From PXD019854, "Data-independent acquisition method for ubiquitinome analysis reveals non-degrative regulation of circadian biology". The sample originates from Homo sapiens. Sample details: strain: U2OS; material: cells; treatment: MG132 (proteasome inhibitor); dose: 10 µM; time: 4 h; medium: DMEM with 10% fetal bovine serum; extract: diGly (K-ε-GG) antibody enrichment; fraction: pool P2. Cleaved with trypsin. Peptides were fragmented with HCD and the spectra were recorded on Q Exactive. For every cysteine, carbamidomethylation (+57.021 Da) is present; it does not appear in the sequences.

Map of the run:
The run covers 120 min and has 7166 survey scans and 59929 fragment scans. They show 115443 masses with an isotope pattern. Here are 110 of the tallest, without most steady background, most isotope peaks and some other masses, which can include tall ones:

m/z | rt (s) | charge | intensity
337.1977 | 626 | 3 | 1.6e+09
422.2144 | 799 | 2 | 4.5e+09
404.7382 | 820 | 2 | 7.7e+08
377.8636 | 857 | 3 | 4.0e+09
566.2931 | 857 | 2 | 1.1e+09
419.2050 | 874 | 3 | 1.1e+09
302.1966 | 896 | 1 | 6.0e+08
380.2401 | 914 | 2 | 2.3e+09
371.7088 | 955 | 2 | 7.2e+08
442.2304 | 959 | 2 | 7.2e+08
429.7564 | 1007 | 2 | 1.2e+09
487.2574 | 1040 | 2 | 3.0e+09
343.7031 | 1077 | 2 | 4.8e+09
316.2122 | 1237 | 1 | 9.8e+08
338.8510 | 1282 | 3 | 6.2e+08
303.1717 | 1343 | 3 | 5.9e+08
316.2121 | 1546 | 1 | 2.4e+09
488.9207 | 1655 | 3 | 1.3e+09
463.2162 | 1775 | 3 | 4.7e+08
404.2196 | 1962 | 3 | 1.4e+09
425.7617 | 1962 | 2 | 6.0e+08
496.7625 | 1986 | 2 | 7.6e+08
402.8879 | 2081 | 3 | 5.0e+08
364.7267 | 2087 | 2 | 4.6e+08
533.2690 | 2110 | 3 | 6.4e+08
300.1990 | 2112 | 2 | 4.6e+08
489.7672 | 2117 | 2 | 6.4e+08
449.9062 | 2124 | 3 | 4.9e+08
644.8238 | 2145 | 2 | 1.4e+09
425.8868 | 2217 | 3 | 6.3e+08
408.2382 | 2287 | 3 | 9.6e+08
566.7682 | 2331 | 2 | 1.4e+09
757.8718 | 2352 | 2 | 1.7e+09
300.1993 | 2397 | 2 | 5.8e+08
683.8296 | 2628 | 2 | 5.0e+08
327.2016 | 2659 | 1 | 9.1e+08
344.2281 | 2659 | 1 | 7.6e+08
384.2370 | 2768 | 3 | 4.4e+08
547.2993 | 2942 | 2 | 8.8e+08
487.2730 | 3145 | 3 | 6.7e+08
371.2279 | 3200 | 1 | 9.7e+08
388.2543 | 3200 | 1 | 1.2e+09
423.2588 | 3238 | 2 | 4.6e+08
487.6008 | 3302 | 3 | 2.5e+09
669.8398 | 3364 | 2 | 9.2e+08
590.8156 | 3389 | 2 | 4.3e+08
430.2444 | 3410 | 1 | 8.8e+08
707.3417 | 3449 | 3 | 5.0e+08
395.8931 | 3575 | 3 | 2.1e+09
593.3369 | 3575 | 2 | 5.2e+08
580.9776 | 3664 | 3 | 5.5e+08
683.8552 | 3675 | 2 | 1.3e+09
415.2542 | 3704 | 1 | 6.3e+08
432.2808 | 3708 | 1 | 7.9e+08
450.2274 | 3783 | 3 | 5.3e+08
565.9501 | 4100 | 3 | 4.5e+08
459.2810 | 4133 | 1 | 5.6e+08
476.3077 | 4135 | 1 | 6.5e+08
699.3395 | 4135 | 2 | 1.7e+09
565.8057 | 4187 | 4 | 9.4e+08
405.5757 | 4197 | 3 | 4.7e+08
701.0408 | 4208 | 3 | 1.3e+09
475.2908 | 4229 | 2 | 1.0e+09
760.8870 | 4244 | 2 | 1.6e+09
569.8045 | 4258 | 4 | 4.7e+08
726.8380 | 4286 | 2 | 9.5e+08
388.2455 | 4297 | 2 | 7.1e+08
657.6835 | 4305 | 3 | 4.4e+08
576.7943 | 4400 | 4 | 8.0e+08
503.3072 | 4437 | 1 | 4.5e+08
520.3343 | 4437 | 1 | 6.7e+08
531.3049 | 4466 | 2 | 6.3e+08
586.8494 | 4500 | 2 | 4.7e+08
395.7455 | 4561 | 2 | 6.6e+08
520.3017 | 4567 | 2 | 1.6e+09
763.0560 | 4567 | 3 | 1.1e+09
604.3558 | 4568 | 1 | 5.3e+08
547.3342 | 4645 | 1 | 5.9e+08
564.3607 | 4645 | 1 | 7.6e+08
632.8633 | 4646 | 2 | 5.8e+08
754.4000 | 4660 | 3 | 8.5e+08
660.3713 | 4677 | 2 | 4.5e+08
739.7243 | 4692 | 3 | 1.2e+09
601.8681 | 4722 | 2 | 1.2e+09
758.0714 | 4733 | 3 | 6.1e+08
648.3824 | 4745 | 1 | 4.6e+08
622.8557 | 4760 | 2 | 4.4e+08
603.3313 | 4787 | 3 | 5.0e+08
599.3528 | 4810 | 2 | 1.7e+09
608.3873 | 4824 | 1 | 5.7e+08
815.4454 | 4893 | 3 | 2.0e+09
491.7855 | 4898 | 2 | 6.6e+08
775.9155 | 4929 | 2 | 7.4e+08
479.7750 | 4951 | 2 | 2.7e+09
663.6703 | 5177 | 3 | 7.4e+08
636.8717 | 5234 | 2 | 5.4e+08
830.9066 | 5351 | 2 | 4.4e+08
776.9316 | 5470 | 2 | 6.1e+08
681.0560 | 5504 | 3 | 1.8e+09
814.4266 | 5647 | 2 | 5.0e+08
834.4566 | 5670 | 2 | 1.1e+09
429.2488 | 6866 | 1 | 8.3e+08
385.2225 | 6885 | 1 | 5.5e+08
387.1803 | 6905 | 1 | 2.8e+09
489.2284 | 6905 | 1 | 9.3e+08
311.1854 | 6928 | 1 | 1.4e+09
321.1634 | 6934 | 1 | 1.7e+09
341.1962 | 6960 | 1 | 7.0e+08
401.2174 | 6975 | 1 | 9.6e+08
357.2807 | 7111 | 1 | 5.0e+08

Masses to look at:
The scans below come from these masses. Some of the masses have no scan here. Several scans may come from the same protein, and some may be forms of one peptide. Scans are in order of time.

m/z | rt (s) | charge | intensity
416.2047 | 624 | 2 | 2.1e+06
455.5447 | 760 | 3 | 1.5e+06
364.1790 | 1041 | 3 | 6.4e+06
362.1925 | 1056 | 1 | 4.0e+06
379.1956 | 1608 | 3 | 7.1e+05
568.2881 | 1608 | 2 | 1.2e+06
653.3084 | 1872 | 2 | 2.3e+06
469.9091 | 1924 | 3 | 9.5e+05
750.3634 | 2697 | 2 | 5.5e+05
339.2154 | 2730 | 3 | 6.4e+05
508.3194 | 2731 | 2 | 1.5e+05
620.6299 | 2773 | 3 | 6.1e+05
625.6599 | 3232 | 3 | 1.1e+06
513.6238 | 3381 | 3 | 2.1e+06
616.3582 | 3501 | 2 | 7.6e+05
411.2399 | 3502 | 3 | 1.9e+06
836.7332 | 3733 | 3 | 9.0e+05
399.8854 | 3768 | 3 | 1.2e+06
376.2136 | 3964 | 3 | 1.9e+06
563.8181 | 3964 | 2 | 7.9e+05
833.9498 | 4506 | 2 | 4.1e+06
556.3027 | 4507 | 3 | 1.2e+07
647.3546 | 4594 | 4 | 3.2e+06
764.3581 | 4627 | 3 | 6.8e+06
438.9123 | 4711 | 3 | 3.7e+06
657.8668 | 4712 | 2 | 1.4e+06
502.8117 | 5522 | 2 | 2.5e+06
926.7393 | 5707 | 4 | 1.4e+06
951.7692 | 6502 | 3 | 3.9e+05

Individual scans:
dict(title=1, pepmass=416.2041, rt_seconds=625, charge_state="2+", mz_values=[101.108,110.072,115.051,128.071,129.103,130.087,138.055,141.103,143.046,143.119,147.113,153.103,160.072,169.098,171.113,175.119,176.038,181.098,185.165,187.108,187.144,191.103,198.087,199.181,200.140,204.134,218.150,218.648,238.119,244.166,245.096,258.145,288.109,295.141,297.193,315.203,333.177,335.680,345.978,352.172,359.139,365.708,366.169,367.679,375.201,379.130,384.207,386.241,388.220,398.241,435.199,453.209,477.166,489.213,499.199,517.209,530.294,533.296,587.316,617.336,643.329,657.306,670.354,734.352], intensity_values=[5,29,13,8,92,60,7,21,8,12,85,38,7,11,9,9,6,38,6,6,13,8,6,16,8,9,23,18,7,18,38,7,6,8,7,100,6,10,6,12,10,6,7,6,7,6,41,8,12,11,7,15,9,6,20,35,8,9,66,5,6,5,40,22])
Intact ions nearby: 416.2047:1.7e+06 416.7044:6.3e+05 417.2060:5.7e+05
Ranking: {"PM(+15.99)GGSAPAK": 0.90}
Peak assignments:
101.108,immonium K
115.051,int(GG)
129.103,y1-H2O
130.087,y1-NH3
141.103,int(AP-CO)
147.113,y1
169.098,int(AP)
181.098,b2-CH4SO
200.140,y2-H2O
218.150,y2
238.119,b3-CH4SO
245.096,b2
295.141,b4-CH4SO
297.193,y3-H2O
315.203,y3
335.680,y8-CH4SO++
359.139,b4
367.679,y8++
384.207,precursor-CH4SO++
386.241,y4
453.209,b6-CH4SO
489.213,a6
499.199,b6-H2O
517.209,b6
530.294,y6
587.316,y7
670.354,y8-CH4SO
734.352,y8

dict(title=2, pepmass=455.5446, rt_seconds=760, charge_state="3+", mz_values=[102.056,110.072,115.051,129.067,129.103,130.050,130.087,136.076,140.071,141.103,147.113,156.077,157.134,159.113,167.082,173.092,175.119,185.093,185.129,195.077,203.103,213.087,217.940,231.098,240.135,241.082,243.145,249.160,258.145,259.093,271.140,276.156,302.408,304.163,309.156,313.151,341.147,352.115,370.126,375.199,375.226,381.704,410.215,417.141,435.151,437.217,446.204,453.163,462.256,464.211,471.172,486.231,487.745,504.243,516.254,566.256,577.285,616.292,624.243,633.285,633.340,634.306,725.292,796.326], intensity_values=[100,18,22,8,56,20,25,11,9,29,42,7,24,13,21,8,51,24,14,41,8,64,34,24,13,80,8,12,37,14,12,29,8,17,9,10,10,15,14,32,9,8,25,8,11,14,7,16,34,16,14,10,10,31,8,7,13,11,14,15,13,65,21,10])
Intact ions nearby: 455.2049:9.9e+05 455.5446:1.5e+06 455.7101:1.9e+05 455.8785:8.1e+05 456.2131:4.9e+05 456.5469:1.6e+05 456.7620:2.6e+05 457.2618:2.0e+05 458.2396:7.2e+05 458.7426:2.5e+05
Ranking: {"EEETK(+114.04)GDSVEK": 0.99}
Peak assignments:
102.056,a1
129.103,y1-H2O
130.087,y1-NH3
147.113,y1
231.098,a2
241.082,b2-H2O
258.145,y2-H2O
259.093,b2
276.156,y2
370.126,b3-H2O
375.226,y3
462.256,y4
471.172,b4-H2O
577.285,y5
616.292,y6-H2O
634.306,y6

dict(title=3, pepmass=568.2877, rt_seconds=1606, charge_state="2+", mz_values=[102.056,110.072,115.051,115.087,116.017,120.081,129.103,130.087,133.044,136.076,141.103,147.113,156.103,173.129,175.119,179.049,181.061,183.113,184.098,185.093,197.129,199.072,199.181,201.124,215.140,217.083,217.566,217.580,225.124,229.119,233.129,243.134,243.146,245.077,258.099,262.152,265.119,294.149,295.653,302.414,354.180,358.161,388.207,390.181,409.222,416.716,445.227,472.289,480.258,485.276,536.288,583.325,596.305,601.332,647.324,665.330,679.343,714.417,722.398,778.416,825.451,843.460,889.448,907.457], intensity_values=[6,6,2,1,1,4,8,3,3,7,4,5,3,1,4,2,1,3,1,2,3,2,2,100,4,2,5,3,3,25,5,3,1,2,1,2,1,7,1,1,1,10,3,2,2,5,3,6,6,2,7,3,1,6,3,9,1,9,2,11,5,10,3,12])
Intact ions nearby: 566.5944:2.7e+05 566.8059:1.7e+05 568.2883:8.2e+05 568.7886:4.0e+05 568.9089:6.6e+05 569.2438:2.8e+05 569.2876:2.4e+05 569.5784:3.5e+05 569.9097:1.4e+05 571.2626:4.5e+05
Ranking: {"DIELEK(+114.04)M(+15.99)K": 0.99}
Peak assignments:
102.056,immonium E
129.103,y1-H2O
130.087,y1-NH3
147.113,y1
201.124,a2
215.140,int(IE-CO)
225.124,int(IE-H2O)
229.119,b2
243.134,int(IE)
294.149,y2
358.161,b3
390.181,int(K(+114.04)M(+15.99))
445.227,y6-H2O++
472.289,y3-CH4SO
485.276,int(LEK(+114.04))
536.288,y3
601.332,y4-CH4SO
647.324,y4-H2O
665.330,y4
714.417,y5-CH4SO
778.416,y5
843.460,y6-CH4SO
889.448,y6-H2O
907.457,y6

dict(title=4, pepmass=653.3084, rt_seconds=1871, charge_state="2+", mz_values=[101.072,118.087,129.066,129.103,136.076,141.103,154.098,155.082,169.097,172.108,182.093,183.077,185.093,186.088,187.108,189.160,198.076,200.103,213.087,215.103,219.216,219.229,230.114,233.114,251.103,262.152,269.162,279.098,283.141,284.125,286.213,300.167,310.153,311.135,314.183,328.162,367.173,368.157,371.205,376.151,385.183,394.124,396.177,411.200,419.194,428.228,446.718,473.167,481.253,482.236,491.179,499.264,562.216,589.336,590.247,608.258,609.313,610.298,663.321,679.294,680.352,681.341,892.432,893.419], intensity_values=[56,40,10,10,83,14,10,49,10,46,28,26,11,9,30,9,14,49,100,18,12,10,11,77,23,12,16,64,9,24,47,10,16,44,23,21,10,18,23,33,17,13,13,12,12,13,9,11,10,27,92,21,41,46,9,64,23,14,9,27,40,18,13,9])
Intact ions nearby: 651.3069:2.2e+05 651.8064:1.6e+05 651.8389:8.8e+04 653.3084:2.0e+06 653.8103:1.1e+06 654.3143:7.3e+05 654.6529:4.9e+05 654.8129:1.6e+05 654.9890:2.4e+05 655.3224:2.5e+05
Ranking: {"QAQGK(+114.04)APDYDV": 0.99}
Peak assignments:
101.072,a1
118.087,y1
136.076,immonium Y
141.103,int(AP-CO)
169.097,int(AP)
172.108,a2
182.093,b2-H2O
183.077,b2-NH3
185.093,int(PD-CO)
186.088,int(QG)
200.103,b2
213.087,int(PD)
215.103,y2-H2O
233.114,y2
251.103,int(DY-CO)
279.098,int(DY)
284.125,int(APD)
300.167,a3
310.153,b3-H2O
311.135,b3-NH3
314.183,int(K(+114.04)A)
328.162,b3
367.173,b4-H2O
368.157,b4-NH3
371.205,int(GK(+114.04)A)
376.151,int(PDY)
385.183,b4
394.124,int(DYD)
396.177,y3
428.228,int(QGK(+114.04))
446.718,b8-H2O++
491.179,int(PDYD)
499.264,int(AQGK(+114.04))
590.247,y5-H2O
608.258,y5
609.313,b5-H2O
610.298,b5-NH3
679.294,y6
680.352,b6-H2O
892.432,b8-H2O
893.419,b8-NH3

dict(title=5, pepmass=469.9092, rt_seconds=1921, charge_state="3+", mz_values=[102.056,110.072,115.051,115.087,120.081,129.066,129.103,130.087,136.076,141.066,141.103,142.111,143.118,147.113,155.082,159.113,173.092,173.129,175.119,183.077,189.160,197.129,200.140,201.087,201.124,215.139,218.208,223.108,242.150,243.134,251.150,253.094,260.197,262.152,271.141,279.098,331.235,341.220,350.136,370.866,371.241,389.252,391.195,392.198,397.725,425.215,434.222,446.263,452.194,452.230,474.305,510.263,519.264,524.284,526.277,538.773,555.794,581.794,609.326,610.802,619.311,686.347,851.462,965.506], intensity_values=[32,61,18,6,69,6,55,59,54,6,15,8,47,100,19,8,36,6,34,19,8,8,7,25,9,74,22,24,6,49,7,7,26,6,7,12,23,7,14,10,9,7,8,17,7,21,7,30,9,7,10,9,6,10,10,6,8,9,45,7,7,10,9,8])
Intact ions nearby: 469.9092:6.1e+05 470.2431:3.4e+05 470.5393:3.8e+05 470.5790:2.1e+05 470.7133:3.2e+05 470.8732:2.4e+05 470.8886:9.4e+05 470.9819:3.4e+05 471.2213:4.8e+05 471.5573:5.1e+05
Ranking: {"IEAENK(+114.04)YDAIK": 0.99}
Peak assignments:
102.056,immonium E
129.103,y1-H2O
130.087,y1-NH3
136.076,immonium Y
147.113,y1
215.139,a2
243.134,b2
260.197,y2
331.235,y3
350.136,int(YDA)
391.195,b6-H2O++
446.263,y4
538.773,y8-H2O++
609.326,y5
851.462,y6
965.506,y7

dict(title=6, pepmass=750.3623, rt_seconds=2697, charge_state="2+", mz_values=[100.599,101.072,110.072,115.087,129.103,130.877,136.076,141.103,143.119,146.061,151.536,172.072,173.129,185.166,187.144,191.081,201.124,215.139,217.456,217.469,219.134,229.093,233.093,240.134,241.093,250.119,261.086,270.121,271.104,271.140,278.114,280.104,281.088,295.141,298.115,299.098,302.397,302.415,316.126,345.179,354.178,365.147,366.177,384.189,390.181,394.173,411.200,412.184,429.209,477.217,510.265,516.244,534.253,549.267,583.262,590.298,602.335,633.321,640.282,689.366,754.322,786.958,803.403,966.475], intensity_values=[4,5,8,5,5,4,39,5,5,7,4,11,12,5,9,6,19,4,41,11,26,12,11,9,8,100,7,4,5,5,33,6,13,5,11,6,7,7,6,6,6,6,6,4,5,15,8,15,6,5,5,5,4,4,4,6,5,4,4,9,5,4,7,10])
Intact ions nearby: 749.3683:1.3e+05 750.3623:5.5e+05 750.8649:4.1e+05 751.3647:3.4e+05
Ranking: {"NYSK(+114.04)M(+15.99)IVGNGSLS": 0.99}
Peak assignments:
136.076,immonium Y
172.072,int(GN)
201.124,y2-H2O
219.134,y2
229.093,int(GNG)
250.119,a2
261.086,b2-NH3
271.140,int(VGN)
278.114,b2
316.126,int(GNGS)
345.179,y4-H2O
365.147,b3
390.181,int(K(+114.04)M(+15.99))
477.217,int(SK(+114.04)M(+15.99))
516.244,y6-H2O
534.253,y6
590.298,int(SK(+114.04)M(+15.99)I)
602.335,int(K(+114.04)M(+15.99)IV)
633.321,y7
640.282,int(YSK(+114.04)M(+15.99))
754.322,b5
803.403,b6-CH4SO
966.475,b7

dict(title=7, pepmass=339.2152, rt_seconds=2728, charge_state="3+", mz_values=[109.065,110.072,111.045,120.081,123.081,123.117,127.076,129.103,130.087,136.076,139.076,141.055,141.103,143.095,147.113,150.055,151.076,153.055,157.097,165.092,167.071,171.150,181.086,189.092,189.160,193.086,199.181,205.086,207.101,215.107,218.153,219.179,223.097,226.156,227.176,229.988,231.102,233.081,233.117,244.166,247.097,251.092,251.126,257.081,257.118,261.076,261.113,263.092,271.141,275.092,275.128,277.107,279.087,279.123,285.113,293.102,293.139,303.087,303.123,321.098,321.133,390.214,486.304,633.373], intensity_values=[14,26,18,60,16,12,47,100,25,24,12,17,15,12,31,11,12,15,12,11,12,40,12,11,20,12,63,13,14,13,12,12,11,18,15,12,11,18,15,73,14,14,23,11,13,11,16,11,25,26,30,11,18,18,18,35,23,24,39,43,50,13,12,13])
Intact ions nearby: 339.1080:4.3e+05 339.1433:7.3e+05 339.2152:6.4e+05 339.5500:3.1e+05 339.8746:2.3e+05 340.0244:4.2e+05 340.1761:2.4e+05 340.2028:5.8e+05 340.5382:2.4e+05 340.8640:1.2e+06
Ranking: {"IIGVFK(+114.04)PK": 0.85}
Peak assignments:
120.081,immonium F
129.103,y1-H2O
130.087,y1-NH3
147.113,y1
199.181,a2
226.156,y2-H2O
227.176,b2
244.166,y2
486.304,y3
633.373,y4

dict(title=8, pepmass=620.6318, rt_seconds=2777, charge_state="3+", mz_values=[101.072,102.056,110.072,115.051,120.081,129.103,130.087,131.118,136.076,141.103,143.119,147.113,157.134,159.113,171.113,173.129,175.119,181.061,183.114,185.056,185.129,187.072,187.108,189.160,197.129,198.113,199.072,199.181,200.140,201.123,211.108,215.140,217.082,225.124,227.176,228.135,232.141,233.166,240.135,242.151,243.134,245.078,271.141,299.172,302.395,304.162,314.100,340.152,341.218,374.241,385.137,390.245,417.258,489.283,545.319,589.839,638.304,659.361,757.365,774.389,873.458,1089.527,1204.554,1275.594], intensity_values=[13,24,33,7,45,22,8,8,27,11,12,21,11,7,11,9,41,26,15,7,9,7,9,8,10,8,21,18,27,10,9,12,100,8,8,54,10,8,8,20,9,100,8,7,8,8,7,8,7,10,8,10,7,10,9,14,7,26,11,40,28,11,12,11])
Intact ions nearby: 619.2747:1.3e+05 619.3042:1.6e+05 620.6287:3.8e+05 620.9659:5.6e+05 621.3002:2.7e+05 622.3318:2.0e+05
Ranking: {"DELNLADSEVDNQK(+114.04)R": 0.99}
Peak assignments:
101.072,immonium Q
102.056,immonium E
175.119,y1
217.082,a2
245.078,b2
299.172,int(NLA)
340.152,b3-H2O
341.218,int(LNL)
417.258,y2
545.319,y3
638.304,y10++
659.361,y4
757.365,y5-NH3
774.389,y5
873.458,y6
1089.527,y8
1204.554,y9
1275.594,y10

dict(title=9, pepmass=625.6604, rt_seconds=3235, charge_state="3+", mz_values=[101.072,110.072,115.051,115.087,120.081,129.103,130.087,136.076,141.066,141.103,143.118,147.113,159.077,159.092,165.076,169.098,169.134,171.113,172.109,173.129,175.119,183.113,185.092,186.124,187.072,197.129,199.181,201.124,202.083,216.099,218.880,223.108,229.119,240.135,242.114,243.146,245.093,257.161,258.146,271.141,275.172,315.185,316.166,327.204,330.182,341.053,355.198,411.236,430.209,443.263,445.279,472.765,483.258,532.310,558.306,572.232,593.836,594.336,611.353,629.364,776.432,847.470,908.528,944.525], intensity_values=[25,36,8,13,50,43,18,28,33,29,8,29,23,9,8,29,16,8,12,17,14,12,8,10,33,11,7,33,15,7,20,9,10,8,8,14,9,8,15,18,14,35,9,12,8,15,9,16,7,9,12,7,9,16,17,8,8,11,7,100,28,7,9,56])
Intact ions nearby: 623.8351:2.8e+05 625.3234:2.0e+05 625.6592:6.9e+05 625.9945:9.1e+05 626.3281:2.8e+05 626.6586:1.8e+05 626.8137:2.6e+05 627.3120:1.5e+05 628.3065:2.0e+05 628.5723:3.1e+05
Ranking: {"ADSNTTVK(+114.04)PAFPSGLQK": 0.99}
Peak assignments:
101.072,immonium Q
120.081,immonium F
129.103,y1-H2O
130.087,y1-NH3
141.103,int(PA-CO)
143.118,int(GL-CO)
147.113,y1
159.077,a2
169.098,int(PA)
171.113,int(GL)
173.129,int(TV-CO)
183.113,int(TV-H2O)
185.092,int(PS)
187.072,b2
201.124,int(TV)
202.083,int(SN)
216.099,int(NT)
242.114,int(PSG)
257.161,y2-H2O
258.146,y2-NH3
275.172,y2
315.185,y6++
316.166,int(PAF)
355.198,int(PSGL)
411.236,int(K(+114.04)PA)
443.263,int(TVK(+114.04))
445.279,y4
472.765,y9++
483.258,int(PSGLQ)
532.310,y5
558.306,int(K(+114.04)PAF)
572.232,b6-H2O
593.836,y10++
594.336,y10++ isotope
611.353,y6-H2O
629.364,y6
776.432,y7
847.470,y8
944.525,y9

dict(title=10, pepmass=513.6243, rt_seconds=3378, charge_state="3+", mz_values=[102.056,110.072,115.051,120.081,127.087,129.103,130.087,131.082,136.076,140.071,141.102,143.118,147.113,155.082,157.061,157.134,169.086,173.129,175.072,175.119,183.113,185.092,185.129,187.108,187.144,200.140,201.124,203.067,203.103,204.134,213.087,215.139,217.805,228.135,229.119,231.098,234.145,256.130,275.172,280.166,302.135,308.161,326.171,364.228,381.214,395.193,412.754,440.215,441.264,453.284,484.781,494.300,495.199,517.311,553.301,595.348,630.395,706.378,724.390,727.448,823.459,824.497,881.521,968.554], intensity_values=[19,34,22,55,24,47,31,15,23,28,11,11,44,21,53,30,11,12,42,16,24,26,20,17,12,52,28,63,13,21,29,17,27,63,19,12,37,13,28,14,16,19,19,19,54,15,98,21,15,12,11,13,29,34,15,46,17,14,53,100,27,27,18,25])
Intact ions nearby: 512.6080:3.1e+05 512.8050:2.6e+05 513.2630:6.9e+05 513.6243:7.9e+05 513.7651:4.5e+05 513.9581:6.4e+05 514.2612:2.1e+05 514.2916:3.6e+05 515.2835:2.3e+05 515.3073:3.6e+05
Ranking: {"ETLNISGPPLK(+114.04)AGK": 0.99}
Peak assignments:
102.056,a1
129.103,y1-H2O
130.087,y1-NH3
147.113,y1
187.108,y2-NH3
203.103,a2
204.134,y2
213.087,b2-H2O
231.098,b2
275.172,y3
326.171,b3-H2O
364.228,y6++
412.754,y7++
440.215,b4-H2O
441.264,y8++
453.284,int(PLK(+114.04))
484.781,y9++
517.311,y4
553.301,b5-H2O
630.395,y5
727.448,y6
824.497,y7
881.521,y8
968.554,y9
Likely co-fragmented peptide: SDVETIFSK, charge 2, m/z 513.26; its peaks: b2 203.067, y2 234.145, b3 302.135, y3 381.214, y4 494.300, y5 595.348, y6 724.390, y7 823.459

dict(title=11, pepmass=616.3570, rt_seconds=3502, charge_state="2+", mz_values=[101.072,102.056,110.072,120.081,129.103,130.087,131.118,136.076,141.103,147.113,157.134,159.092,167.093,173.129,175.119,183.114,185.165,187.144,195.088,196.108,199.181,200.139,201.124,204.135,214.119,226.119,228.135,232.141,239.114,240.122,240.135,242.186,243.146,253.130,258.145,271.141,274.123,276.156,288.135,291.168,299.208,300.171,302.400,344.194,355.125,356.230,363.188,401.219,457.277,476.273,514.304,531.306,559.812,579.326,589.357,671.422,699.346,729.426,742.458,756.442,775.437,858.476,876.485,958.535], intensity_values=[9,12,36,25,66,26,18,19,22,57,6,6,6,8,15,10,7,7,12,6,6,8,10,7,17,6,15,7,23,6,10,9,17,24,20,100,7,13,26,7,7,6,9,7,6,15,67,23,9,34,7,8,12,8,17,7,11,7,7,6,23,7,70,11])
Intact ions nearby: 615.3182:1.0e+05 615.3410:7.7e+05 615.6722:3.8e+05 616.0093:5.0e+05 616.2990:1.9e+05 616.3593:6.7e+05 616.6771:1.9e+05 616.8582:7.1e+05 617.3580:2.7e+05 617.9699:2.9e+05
Ranking: {"LK(+114.04)TWLLSEK": 0.99}
Peak assignments:
102.056,immonium E
129.103,y1-H2O
130.087,y1-NH3
147.113,y1
159.092,immonium W
258.145,y2-H2O
276.156,y2
356.230,b2
363.188,y3
401.219,int(TWL)
457.277,b3
476.273,y4
514.304,int(TWLL)
559.812,y8++
589.357,y5
756.442,b5
775.437,y6
858.476,y7-H2O
876.485,y7

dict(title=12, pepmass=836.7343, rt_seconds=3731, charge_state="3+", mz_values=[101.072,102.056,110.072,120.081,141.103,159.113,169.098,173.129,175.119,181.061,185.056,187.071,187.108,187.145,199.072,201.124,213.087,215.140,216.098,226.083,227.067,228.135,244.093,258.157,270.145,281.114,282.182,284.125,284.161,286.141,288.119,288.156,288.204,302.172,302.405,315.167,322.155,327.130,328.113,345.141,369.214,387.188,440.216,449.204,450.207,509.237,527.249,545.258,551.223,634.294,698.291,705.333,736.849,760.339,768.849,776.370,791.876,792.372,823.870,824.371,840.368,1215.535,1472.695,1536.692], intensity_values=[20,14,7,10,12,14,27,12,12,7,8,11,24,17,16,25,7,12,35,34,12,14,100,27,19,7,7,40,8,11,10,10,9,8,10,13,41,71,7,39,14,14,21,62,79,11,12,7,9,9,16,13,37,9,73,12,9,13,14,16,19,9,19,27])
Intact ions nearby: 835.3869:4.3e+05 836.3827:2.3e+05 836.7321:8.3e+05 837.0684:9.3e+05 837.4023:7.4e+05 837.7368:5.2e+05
Ranking: {"NETLSISVQPGEGNK(+114.04)AAFNDM(+15.99)R": 0.90}
Peak assignments:
101.072,immonium Q
102.056,immonium E
120.081,immonium F
159.113,int(SV-CO)
169.098,int(SV-H2O)
173.129,int(LS-CO)
175.119,y1
187.071,int(GE)
187.108,int(SV)
187.145,int(TL-CO)
201.124,int(LS)
215.140,int(TL)
216.098,a2
226.083,b2-H2O
227.067,b2-NH3
228.135,int(VQ)
244.093,b2
258.157,y2-CH4SO
270.145,int(SIS-H2O)
284.125,int(PGE)
284.161,int(TLS-H2O)
288.156,int(SIS)
302.172,int(TLS)
315.167,int(SVQ)
322.155,y2
327.130,b3-H2O
328.113,b3-NH3
345.141,b3
440.216,b4-H2O
527.249,b5-H2O
545.258,b5
551.223,y4
634.294,y5-CH4SO
698.291,y5
705.333,y6-CH4SO
736.849,y13-CH4SO++
760.339,y13-NH3++
768.849,y13++
776.370,y7-CH4SO
823.870,y14-H2O++
824.371,y14-NH3++
840.368,y7
1472.695,y13-CH4SO
1536.692,y13

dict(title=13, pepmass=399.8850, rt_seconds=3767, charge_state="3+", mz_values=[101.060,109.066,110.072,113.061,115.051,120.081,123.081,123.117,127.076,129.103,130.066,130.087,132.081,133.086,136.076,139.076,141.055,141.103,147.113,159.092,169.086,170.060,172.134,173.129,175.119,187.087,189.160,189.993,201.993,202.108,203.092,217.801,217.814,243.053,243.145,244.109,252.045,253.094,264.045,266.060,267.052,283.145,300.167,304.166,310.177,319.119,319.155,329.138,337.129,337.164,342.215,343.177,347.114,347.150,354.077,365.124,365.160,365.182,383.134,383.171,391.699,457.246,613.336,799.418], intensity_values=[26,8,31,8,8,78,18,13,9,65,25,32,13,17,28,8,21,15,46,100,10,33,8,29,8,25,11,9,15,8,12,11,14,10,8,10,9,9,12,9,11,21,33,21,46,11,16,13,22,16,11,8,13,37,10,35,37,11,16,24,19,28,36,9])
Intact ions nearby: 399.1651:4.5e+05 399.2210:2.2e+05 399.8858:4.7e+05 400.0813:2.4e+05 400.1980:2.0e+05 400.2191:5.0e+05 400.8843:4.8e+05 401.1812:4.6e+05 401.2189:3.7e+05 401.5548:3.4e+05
Ranking: {"K(+114.04)GVWGVFYK": 0.99}
Peak assignments:
120.081,immonium F
129.103,y1-H2O
130.087,y1-NH3
136.076,immonium Y
147.113,y1
159.092,immonium W
300.167,b2
304.166,int(GVF)
310.177,y2
343.177,int(GVW)
391.699,y6-NH3++
457.246,y3
613.336,y5
799.418,y6

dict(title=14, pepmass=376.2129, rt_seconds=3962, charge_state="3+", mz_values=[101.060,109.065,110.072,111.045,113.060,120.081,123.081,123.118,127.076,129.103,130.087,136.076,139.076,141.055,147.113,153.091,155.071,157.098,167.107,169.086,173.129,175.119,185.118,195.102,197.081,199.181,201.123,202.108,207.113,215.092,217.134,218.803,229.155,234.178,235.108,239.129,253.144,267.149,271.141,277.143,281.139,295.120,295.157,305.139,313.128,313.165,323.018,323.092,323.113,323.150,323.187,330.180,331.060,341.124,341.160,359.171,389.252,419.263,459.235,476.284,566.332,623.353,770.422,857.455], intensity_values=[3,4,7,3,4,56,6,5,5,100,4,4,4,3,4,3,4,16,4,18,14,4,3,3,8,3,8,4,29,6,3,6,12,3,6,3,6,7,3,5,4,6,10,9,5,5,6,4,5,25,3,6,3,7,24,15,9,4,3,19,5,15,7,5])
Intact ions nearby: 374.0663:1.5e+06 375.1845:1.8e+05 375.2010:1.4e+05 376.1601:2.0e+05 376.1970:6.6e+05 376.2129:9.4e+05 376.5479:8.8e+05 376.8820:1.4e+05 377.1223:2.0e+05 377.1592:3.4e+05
Ranking: {"GVLSFFSK(+114.04)K": 0.99}
Peak assignments:
120.081,immonium F
129.103,a2
130.087,y1-NH3
147.113,y1
157.098,b2
389.252,y2
476.284,y3
623.353,y4
770.422,y5
857.455,y6

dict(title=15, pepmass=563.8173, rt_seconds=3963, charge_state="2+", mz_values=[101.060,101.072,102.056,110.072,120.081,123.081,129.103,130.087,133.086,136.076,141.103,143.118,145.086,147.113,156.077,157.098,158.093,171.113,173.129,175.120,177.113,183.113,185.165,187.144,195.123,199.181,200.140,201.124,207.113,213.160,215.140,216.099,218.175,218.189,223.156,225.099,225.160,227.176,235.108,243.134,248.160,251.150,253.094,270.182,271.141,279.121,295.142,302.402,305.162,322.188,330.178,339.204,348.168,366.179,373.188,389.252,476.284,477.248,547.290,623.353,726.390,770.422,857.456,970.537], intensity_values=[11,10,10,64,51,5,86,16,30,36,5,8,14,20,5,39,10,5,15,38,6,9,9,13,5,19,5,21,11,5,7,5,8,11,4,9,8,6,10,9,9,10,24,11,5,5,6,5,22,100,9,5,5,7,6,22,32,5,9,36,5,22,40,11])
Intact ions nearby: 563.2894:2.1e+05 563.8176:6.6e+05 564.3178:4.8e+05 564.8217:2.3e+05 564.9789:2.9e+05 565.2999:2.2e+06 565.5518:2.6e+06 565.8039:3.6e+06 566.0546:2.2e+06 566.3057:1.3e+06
The same neutral mass as scan 14, at another charge and at about the same time. Recurring here: that scan's b2, y1, y2, y3, y4, y5 and y6.
Ranking: {"GVLSFFSK(+114.04)K": 0.99}
Peak assignments:
120.081,immonium F
129.103,a2
130.087,y1-NH3
147.113,y1
157.098,b2
270.182,b3
339.204,b4-H2O
389.252,y2
476.284,y3
477.248,int(FSK(+114.04))
623.353,y4
770.422,y5
857.456,y6
970.537,y7

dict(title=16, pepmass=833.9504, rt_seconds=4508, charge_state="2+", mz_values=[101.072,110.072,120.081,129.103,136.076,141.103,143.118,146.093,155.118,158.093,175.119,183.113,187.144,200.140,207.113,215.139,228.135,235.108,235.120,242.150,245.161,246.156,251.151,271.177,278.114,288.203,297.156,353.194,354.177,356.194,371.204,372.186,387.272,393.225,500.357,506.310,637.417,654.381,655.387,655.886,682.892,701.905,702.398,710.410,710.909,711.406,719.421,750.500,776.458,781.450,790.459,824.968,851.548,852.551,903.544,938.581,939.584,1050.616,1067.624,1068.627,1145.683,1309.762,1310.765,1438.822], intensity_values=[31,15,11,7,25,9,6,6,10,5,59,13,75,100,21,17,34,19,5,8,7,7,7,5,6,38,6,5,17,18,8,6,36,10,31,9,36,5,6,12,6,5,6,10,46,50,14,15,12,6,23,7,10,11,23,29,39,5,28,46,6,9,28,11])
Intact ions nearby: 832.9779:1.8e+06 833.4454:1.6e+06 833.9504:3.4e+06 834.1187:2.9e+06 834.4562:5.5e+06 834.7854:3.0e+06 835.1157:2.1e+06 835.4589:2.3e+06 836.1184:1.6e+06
Ranking: {"AYADTK(+114.04)LANVLFAR": 0.99}
Peak assignments:
120.081,immonium F
136.076,immonium Y
158.093,y1-NH3
175.119,y1
207.113,a2
235.108,b2
246.156,y2
393.225,y3
506.310,y4
702.398,y6-NH3
719.421,y6
790.459,y7
903.544,y8
1145.683,y9

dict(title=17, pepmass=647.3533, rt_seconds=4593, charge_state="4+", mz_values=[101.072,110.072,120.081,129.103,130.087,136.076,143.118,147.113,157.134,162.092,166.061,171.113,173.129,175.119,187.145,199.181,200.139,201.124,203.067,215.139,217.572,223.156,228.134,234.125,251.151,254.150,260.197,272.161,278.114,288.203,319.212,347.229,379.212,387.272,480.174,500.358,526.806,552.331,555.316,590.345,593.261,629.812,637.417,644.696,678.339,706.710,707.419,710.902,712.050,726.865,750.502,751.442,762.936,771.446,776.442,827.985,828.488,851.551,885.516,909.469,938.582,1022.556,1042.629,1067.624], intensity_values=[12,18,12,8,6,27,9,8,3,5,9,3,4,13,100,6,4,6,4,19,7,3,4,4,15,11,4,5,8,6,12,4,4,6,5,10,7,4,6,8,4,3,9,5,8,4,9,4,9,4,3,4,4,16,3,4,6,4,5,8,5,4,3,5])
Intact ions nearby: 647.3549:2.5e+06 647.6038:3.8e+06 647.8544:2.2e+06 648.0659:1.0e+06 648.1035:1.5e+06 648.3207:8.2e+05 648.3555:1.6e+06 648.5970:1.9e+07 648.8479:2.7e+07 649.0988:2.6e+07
Ranking: none found

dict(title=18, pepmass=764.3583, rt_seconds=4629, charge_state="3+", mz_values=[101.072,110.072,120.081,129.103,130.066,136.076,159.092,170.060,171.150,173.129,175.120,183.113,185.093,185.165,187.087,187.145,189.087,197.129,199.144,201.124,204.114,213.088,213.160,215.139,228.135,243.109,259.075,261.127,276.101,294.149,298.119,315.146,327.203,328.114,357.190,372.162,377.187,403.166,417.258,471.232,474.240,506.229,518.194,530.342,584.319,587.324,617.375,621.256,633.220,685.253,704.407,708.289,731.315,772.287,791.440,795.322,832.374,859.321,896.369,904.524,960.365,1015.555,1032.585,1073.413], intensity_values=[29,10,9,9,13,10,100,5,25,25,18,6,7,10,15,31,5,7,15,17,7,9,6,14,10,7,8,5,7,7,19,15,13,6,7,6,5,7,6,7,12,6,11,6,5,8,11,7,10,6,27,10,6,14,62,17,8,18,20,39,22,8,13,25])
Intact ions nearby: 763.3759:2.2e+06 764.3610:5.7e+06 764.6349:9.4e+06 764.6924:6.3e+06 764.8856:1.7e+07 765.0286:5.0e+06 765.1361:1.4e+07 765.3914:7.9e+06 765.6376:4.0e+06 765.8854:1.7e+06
Ranking: {"DPTGM(+15.99)DPDDIWQLSSSLK(+114.04)R": 0.99}
Peak assignments:
101.072,immonium Q
159.092,immonium W
175.120,y1
185.093,a2
213.088,b2
328.114,int(DPD)
403.166,int(PTGM(+15.99))
417.258,y2
518.194,b5
530.342,y3
617.375,y4
633.220,b6
704.407,y5
791.440,y6
904.524,y7
1015.555,y8-NH3
1032.585,y8
1073.413,b10

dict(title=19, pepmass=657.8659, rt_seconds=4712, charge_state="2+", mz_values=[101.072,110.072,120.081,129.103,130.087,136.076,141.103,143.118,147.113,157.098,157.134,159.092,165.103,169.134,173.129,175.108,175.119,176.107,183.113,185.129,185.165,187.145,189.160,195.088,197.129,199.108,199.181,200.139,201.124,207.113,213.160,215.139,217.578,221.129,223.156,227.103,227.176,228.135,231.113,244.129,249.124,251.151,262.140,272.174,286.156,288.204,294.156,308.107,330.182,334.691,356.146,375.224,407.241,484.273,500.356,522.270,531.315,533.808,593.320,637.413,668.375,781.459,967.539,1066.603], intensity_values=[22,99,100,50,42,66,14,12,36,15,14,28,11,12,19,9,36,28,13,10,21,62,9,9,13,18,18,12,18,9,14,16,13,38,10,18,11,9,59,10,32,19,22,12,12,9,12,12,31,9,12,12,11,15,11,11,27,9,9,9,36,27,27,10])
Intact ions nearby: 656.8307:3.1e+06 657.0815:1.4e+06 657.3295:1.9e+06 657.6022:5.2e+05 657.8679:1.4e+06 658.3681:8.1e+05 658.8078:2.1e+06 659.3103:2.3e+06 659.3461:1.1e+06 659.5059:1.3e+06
Ranking: {"FTVWLHGVLDK": 0.99}
Peak assignments:
110.072,immonium H
120.081,immonium F
129.103,y1-H2O
130.087,y1-NH3
147.113,y1
157.098,int(GV)
159.092,immonium W
173.129,int(TV-CO)
183.113,int(TV-H2O)
185.165,int(VL-CO)
195.088,int(HG)
201.124,int(TV)
213.160,int(VL)
221.129,a2
223.156,int(LH-CO)
231.113,b2-H2O
244.129,y2-H2O
249.124,b2
251.151,int(LH)
262.140,y2
286.156,int(VW)
294.156,int(HGV)
330.182,b3-H2O
334.691,y6++
375.224,y3
407.241,int(LHGV)
484.273,y8++
531.315,y5
533.808,y9++
668.375,y6
781.459,y7
967.539,y8
1066.603,y9

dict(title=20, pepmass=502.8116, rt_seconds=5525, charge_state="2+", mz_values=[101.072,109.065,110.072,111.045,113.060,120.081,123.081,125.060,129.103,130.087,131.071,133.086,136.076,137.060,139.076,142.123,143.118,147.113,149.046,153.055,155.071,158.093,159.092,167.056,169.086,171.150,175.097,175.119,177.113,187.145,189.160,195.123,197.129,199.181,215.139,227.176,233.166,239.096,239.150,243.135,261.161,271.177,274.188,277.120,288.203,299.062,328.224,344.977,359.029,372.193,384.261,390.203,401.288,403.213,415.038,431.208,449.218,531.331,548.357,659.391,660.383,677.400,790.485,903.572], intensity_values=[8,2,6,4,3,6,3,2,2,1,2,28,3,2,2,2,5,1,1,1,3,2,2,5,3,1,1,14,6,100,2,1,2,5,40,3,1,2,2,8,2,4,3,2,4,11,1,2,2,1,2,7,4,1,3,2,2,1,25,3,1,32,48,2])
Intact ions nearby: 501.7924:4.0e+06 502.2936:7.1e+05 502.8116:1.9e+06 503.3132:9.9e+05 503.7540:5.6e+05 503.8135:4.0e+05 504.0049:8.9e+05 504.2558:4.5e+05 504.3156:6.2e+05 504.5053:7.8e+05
Ranking: {"TLIEFLLR": 0.98}
Peak assignments:
120.081,immonium F
158.093,y1-NH3
175.119,y1
187.145,a2
197.129,b2-H2O
199.181,int(LI-CO)
215.139,b2
227.176,int(LI)
233.166,int(FL-CO)
243.135,int(IE)
261.161,int(FL)
271.177,y2-NH3
277.120,int(EF)
288.203,y2
328.224,b3
372.193,int(IEF-H2O)
384.261,y3-NH3
390.203,int(IEF)
401.288,y3
531.331,y4-NH3
548.357,y4
659.391,y5-H2O
677.400,y5
790.485,y6
903.572,y7

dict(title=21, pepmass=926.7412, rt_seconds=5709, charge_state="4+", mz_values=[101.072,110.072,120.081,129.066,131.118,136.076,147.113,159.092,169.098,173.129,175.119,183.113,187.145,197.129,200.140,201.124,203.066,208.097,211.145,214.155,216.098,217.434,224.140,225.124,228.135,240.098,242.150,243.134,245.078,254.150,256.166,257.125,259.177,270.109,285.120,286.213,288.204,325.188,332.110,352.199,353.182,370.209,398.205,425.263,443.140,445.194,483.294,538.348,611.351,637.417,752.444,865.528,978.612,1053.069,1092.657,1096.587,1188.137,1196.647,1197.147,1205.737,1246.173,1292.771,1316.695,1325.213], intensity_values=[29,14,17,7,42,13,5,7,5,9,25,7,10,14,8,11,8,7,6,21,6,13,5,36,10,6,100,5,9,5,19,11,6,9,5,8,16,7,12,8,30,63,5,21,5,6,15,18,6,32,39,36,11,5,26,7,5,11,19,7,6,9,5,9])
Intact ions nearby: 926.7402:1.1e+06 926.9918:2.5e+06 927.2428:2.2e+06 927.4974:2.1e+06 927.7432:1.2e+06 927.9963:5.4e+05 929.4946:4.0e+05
Ranking: {"LQQLQSDELSAVTVSGHVYNNQSINLLDVLHIR": 0.99}
Peak assignments:
101.072,immonium Q
110.072,immonium H
136.076,immonium Y
173.129,int(LS-CO)
175.119,y1
183.113,int(LS-H2O)
200.140,int(IN-CO)
201.124,int(LS)
203.066,int(SD)
214.155,a2
216.098,int(QS)
224.140,b2-H2O
225.124,b2-NH3
228.135,int(IN)
242.150,b2
243.134,int(EL)
245.078,int(DE)
257.125,int(QQ)
288.204,y2
332.110,int(SDE)
352.199,b3-H2O
353.182,b3-NH3
370.209,b3
425.263,y3
445.194,int(SDEL)
483.294,b4
538.348,y4
611.351,b5
637.417,y5
752.444,y6
865.528,y7
978.612,y8
1053.069,y18++
1092.657,y9
1096.587,y19++
1188.137,y21-NH3++
1196.647,y21++
1197.147,y21++ isotope
1205.737,y10
1246.173,y22++
1292.771,y11
1316.695,y24-NH3++
1325.213,y24++

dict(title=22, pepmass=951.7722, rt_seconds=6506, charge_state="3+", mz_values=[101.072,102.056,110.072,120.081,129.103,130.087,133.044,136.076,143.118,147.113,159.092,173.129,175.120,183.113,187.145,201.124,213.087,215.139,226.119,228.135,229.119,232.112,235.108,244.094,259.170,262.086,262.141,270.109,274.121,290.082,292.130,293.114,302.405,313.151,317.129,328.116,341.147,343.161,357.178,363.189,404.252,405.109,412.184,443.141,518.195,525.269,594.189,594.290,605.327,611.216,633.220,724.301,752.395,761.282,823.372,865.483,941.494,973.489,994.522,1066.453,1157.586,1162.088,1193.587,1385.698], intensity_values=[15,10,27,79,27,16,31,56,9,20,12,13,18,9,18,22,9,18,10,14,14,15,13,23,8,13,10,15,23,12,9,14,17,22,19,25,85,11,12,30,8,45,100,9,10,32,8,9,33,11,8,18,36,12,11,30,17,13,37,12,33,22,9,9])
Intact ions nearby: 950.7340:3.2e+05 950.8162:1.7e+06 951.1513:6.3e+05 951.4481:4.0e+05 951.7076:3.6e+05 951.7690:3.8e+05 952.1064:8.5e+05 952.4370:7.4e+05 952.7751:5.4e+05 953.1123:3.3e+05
Ranking: {"ISDM(+15.99)NFVQDLCEDLYELFK(+114.04)TDK": 0.99}
Peak assignments:
101.072,immonium Q
102.056,immonium E
120.081,immonium F
129.103,y1-H2O
130.087,y1-NH3
133.044,immonium C(cam)
136.076,immonium Y
147.113,y1
173.129,a2
183.113,b2-H2O
201.124,b2
262.141,y2
343.161,int(VQD)
357.178,int(QDL)
363.189,y3
405.109,int(CED)
518.195,int(DLCE)
605.327,y4
724.301,b6
752.395,y5
823.372,b7
865.483,y6
994.522,y7
1066.453,b9
1157.586,y8
1385.698,y10

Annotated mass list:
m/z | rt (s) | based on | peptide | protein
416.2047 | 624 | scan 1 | PM(+15.99)GGSAPAK | -
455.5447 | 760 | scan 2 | EEETK(+114.04)GDSVEK | ZC3H14
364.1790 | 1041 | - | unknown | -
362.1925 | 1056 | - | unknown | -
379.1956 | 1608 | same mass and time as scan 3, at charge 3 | DIELEK(+114.04)M(+15.99)K | ARFGAP1
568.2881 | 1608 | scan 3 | DIELEK(+114.04)M(+15.99)K | ARFGAP1
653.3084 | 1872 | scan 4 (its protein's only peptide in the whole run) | QAQGK(+114.04)APDYDV | SEC22A (rests on one peptide)
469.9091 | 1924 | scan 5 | IEAENK(+114.04)YDAIK | SMC6
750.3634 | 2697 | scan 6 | NYSK(+114.04)M(+15.99)IVGNGSLS | GPAT3
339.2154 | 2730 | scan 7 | IIGVFK(+114.04)PK | PI4K2B
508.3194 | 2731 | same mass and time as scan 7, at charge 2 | IIGVFK(+114.04)PK | PI4K2B
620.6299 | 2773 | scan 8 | DELNLADSEVDNQK(+114.04)R | SMC6
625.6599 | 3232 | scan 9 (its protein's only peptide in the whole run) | ADSNTTVK(+114.04)PAFPSGLQK | LIN54 (rests on one peptide)
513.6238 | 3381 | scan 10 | ETLNISGPPLK(+114.04)AGK | LAP3
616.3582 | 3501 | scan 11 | LK(+114.04)TWLLSEK | TMEM167B
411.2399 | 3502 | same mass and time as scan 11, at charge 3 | LK(+114.04)TWLLSEK | TMEM167B
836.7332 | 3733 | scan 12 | NETLSISVQPGEGNK(+114.04)AAFNDM(+15.99)R | SMC6
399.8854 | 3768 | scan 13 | K(+114.04)GVWGVFYK | TMEM167B
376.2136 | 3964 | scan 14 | GVLSFFSK(+114.04)K | POLI
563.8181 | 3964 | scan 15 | GVLSFFSK(+114.04)K | POLI
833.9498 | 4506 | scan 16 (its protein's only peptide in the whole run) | AYADTK(+114.04)LANVLFAR | DHRS13 (rests on one peptide)
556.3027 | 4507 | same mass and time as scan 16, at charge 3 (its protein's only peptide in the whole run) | AYADTK(+114.04)LANVLFAR | DHRS13 (rests on one peptide)
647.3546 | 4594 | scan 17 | unknown | -
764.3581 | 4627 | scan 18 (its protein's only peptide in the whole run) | DPTGM(+15.99)DPDDIWQLSSSLK(+114.04)R | SPCS2 (rests on one peptide)
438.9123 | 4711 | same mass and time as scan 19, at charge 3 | FTVWLHGVLDK | ZC3H14
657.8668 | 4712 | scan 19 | FTVWLHGVLDK | ZC3H14
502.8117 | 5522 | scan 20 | TLIEFLLR | LAP3
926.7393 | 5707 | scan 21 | LQQLQSDELSAVTVSGHVYNNQSINLLDVLHIR | POLI
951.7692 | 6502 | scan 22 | ISDM(+15.99)NFVQDLCEDLYELFK(+114.04)TDK | PI4K2B

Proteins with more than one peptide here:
- Scans 2 and 19: 2 peptides of Zinc finger CCCH domain-containing protein 14 (ZC3H14, Q6PJT7). These scans cover residues 62-72 and 414-424 of its 736 residues.
- Scans 5, 8 and 12: 3 peptides of Structural maintenance of chromosomes protein 6 (SMC6, Q96SB8). These scans cover residues 774-784, 799-813 and 964-985 of its 1091 residues.
- Scans 7 and 22: 2 peptides of Phosphatidylinositol 4-kinase type 2-beta (PI4K2B, Q8TCG2). These scans cover residues 143-150 and 386-407 of its 481 residues.
- Scans 10 and 20: 2 peptides of Cytosol aminopeptidase (LAP3, P28838). These scans cover residues 69-82 and 506-513 of its 519 residues.
- Scans 11 and 13: 2 peptides of Protein kish-B (TMEM167B, Q9NRX6). These scans cover residues 30-47 of its 74 residues.
- Scans 14, 15 and 21: 2 peptides of DNA polymerase iota (POLI, Q9UNA4). These scans cover residues 165-197 and 567-575 of its 740 residues.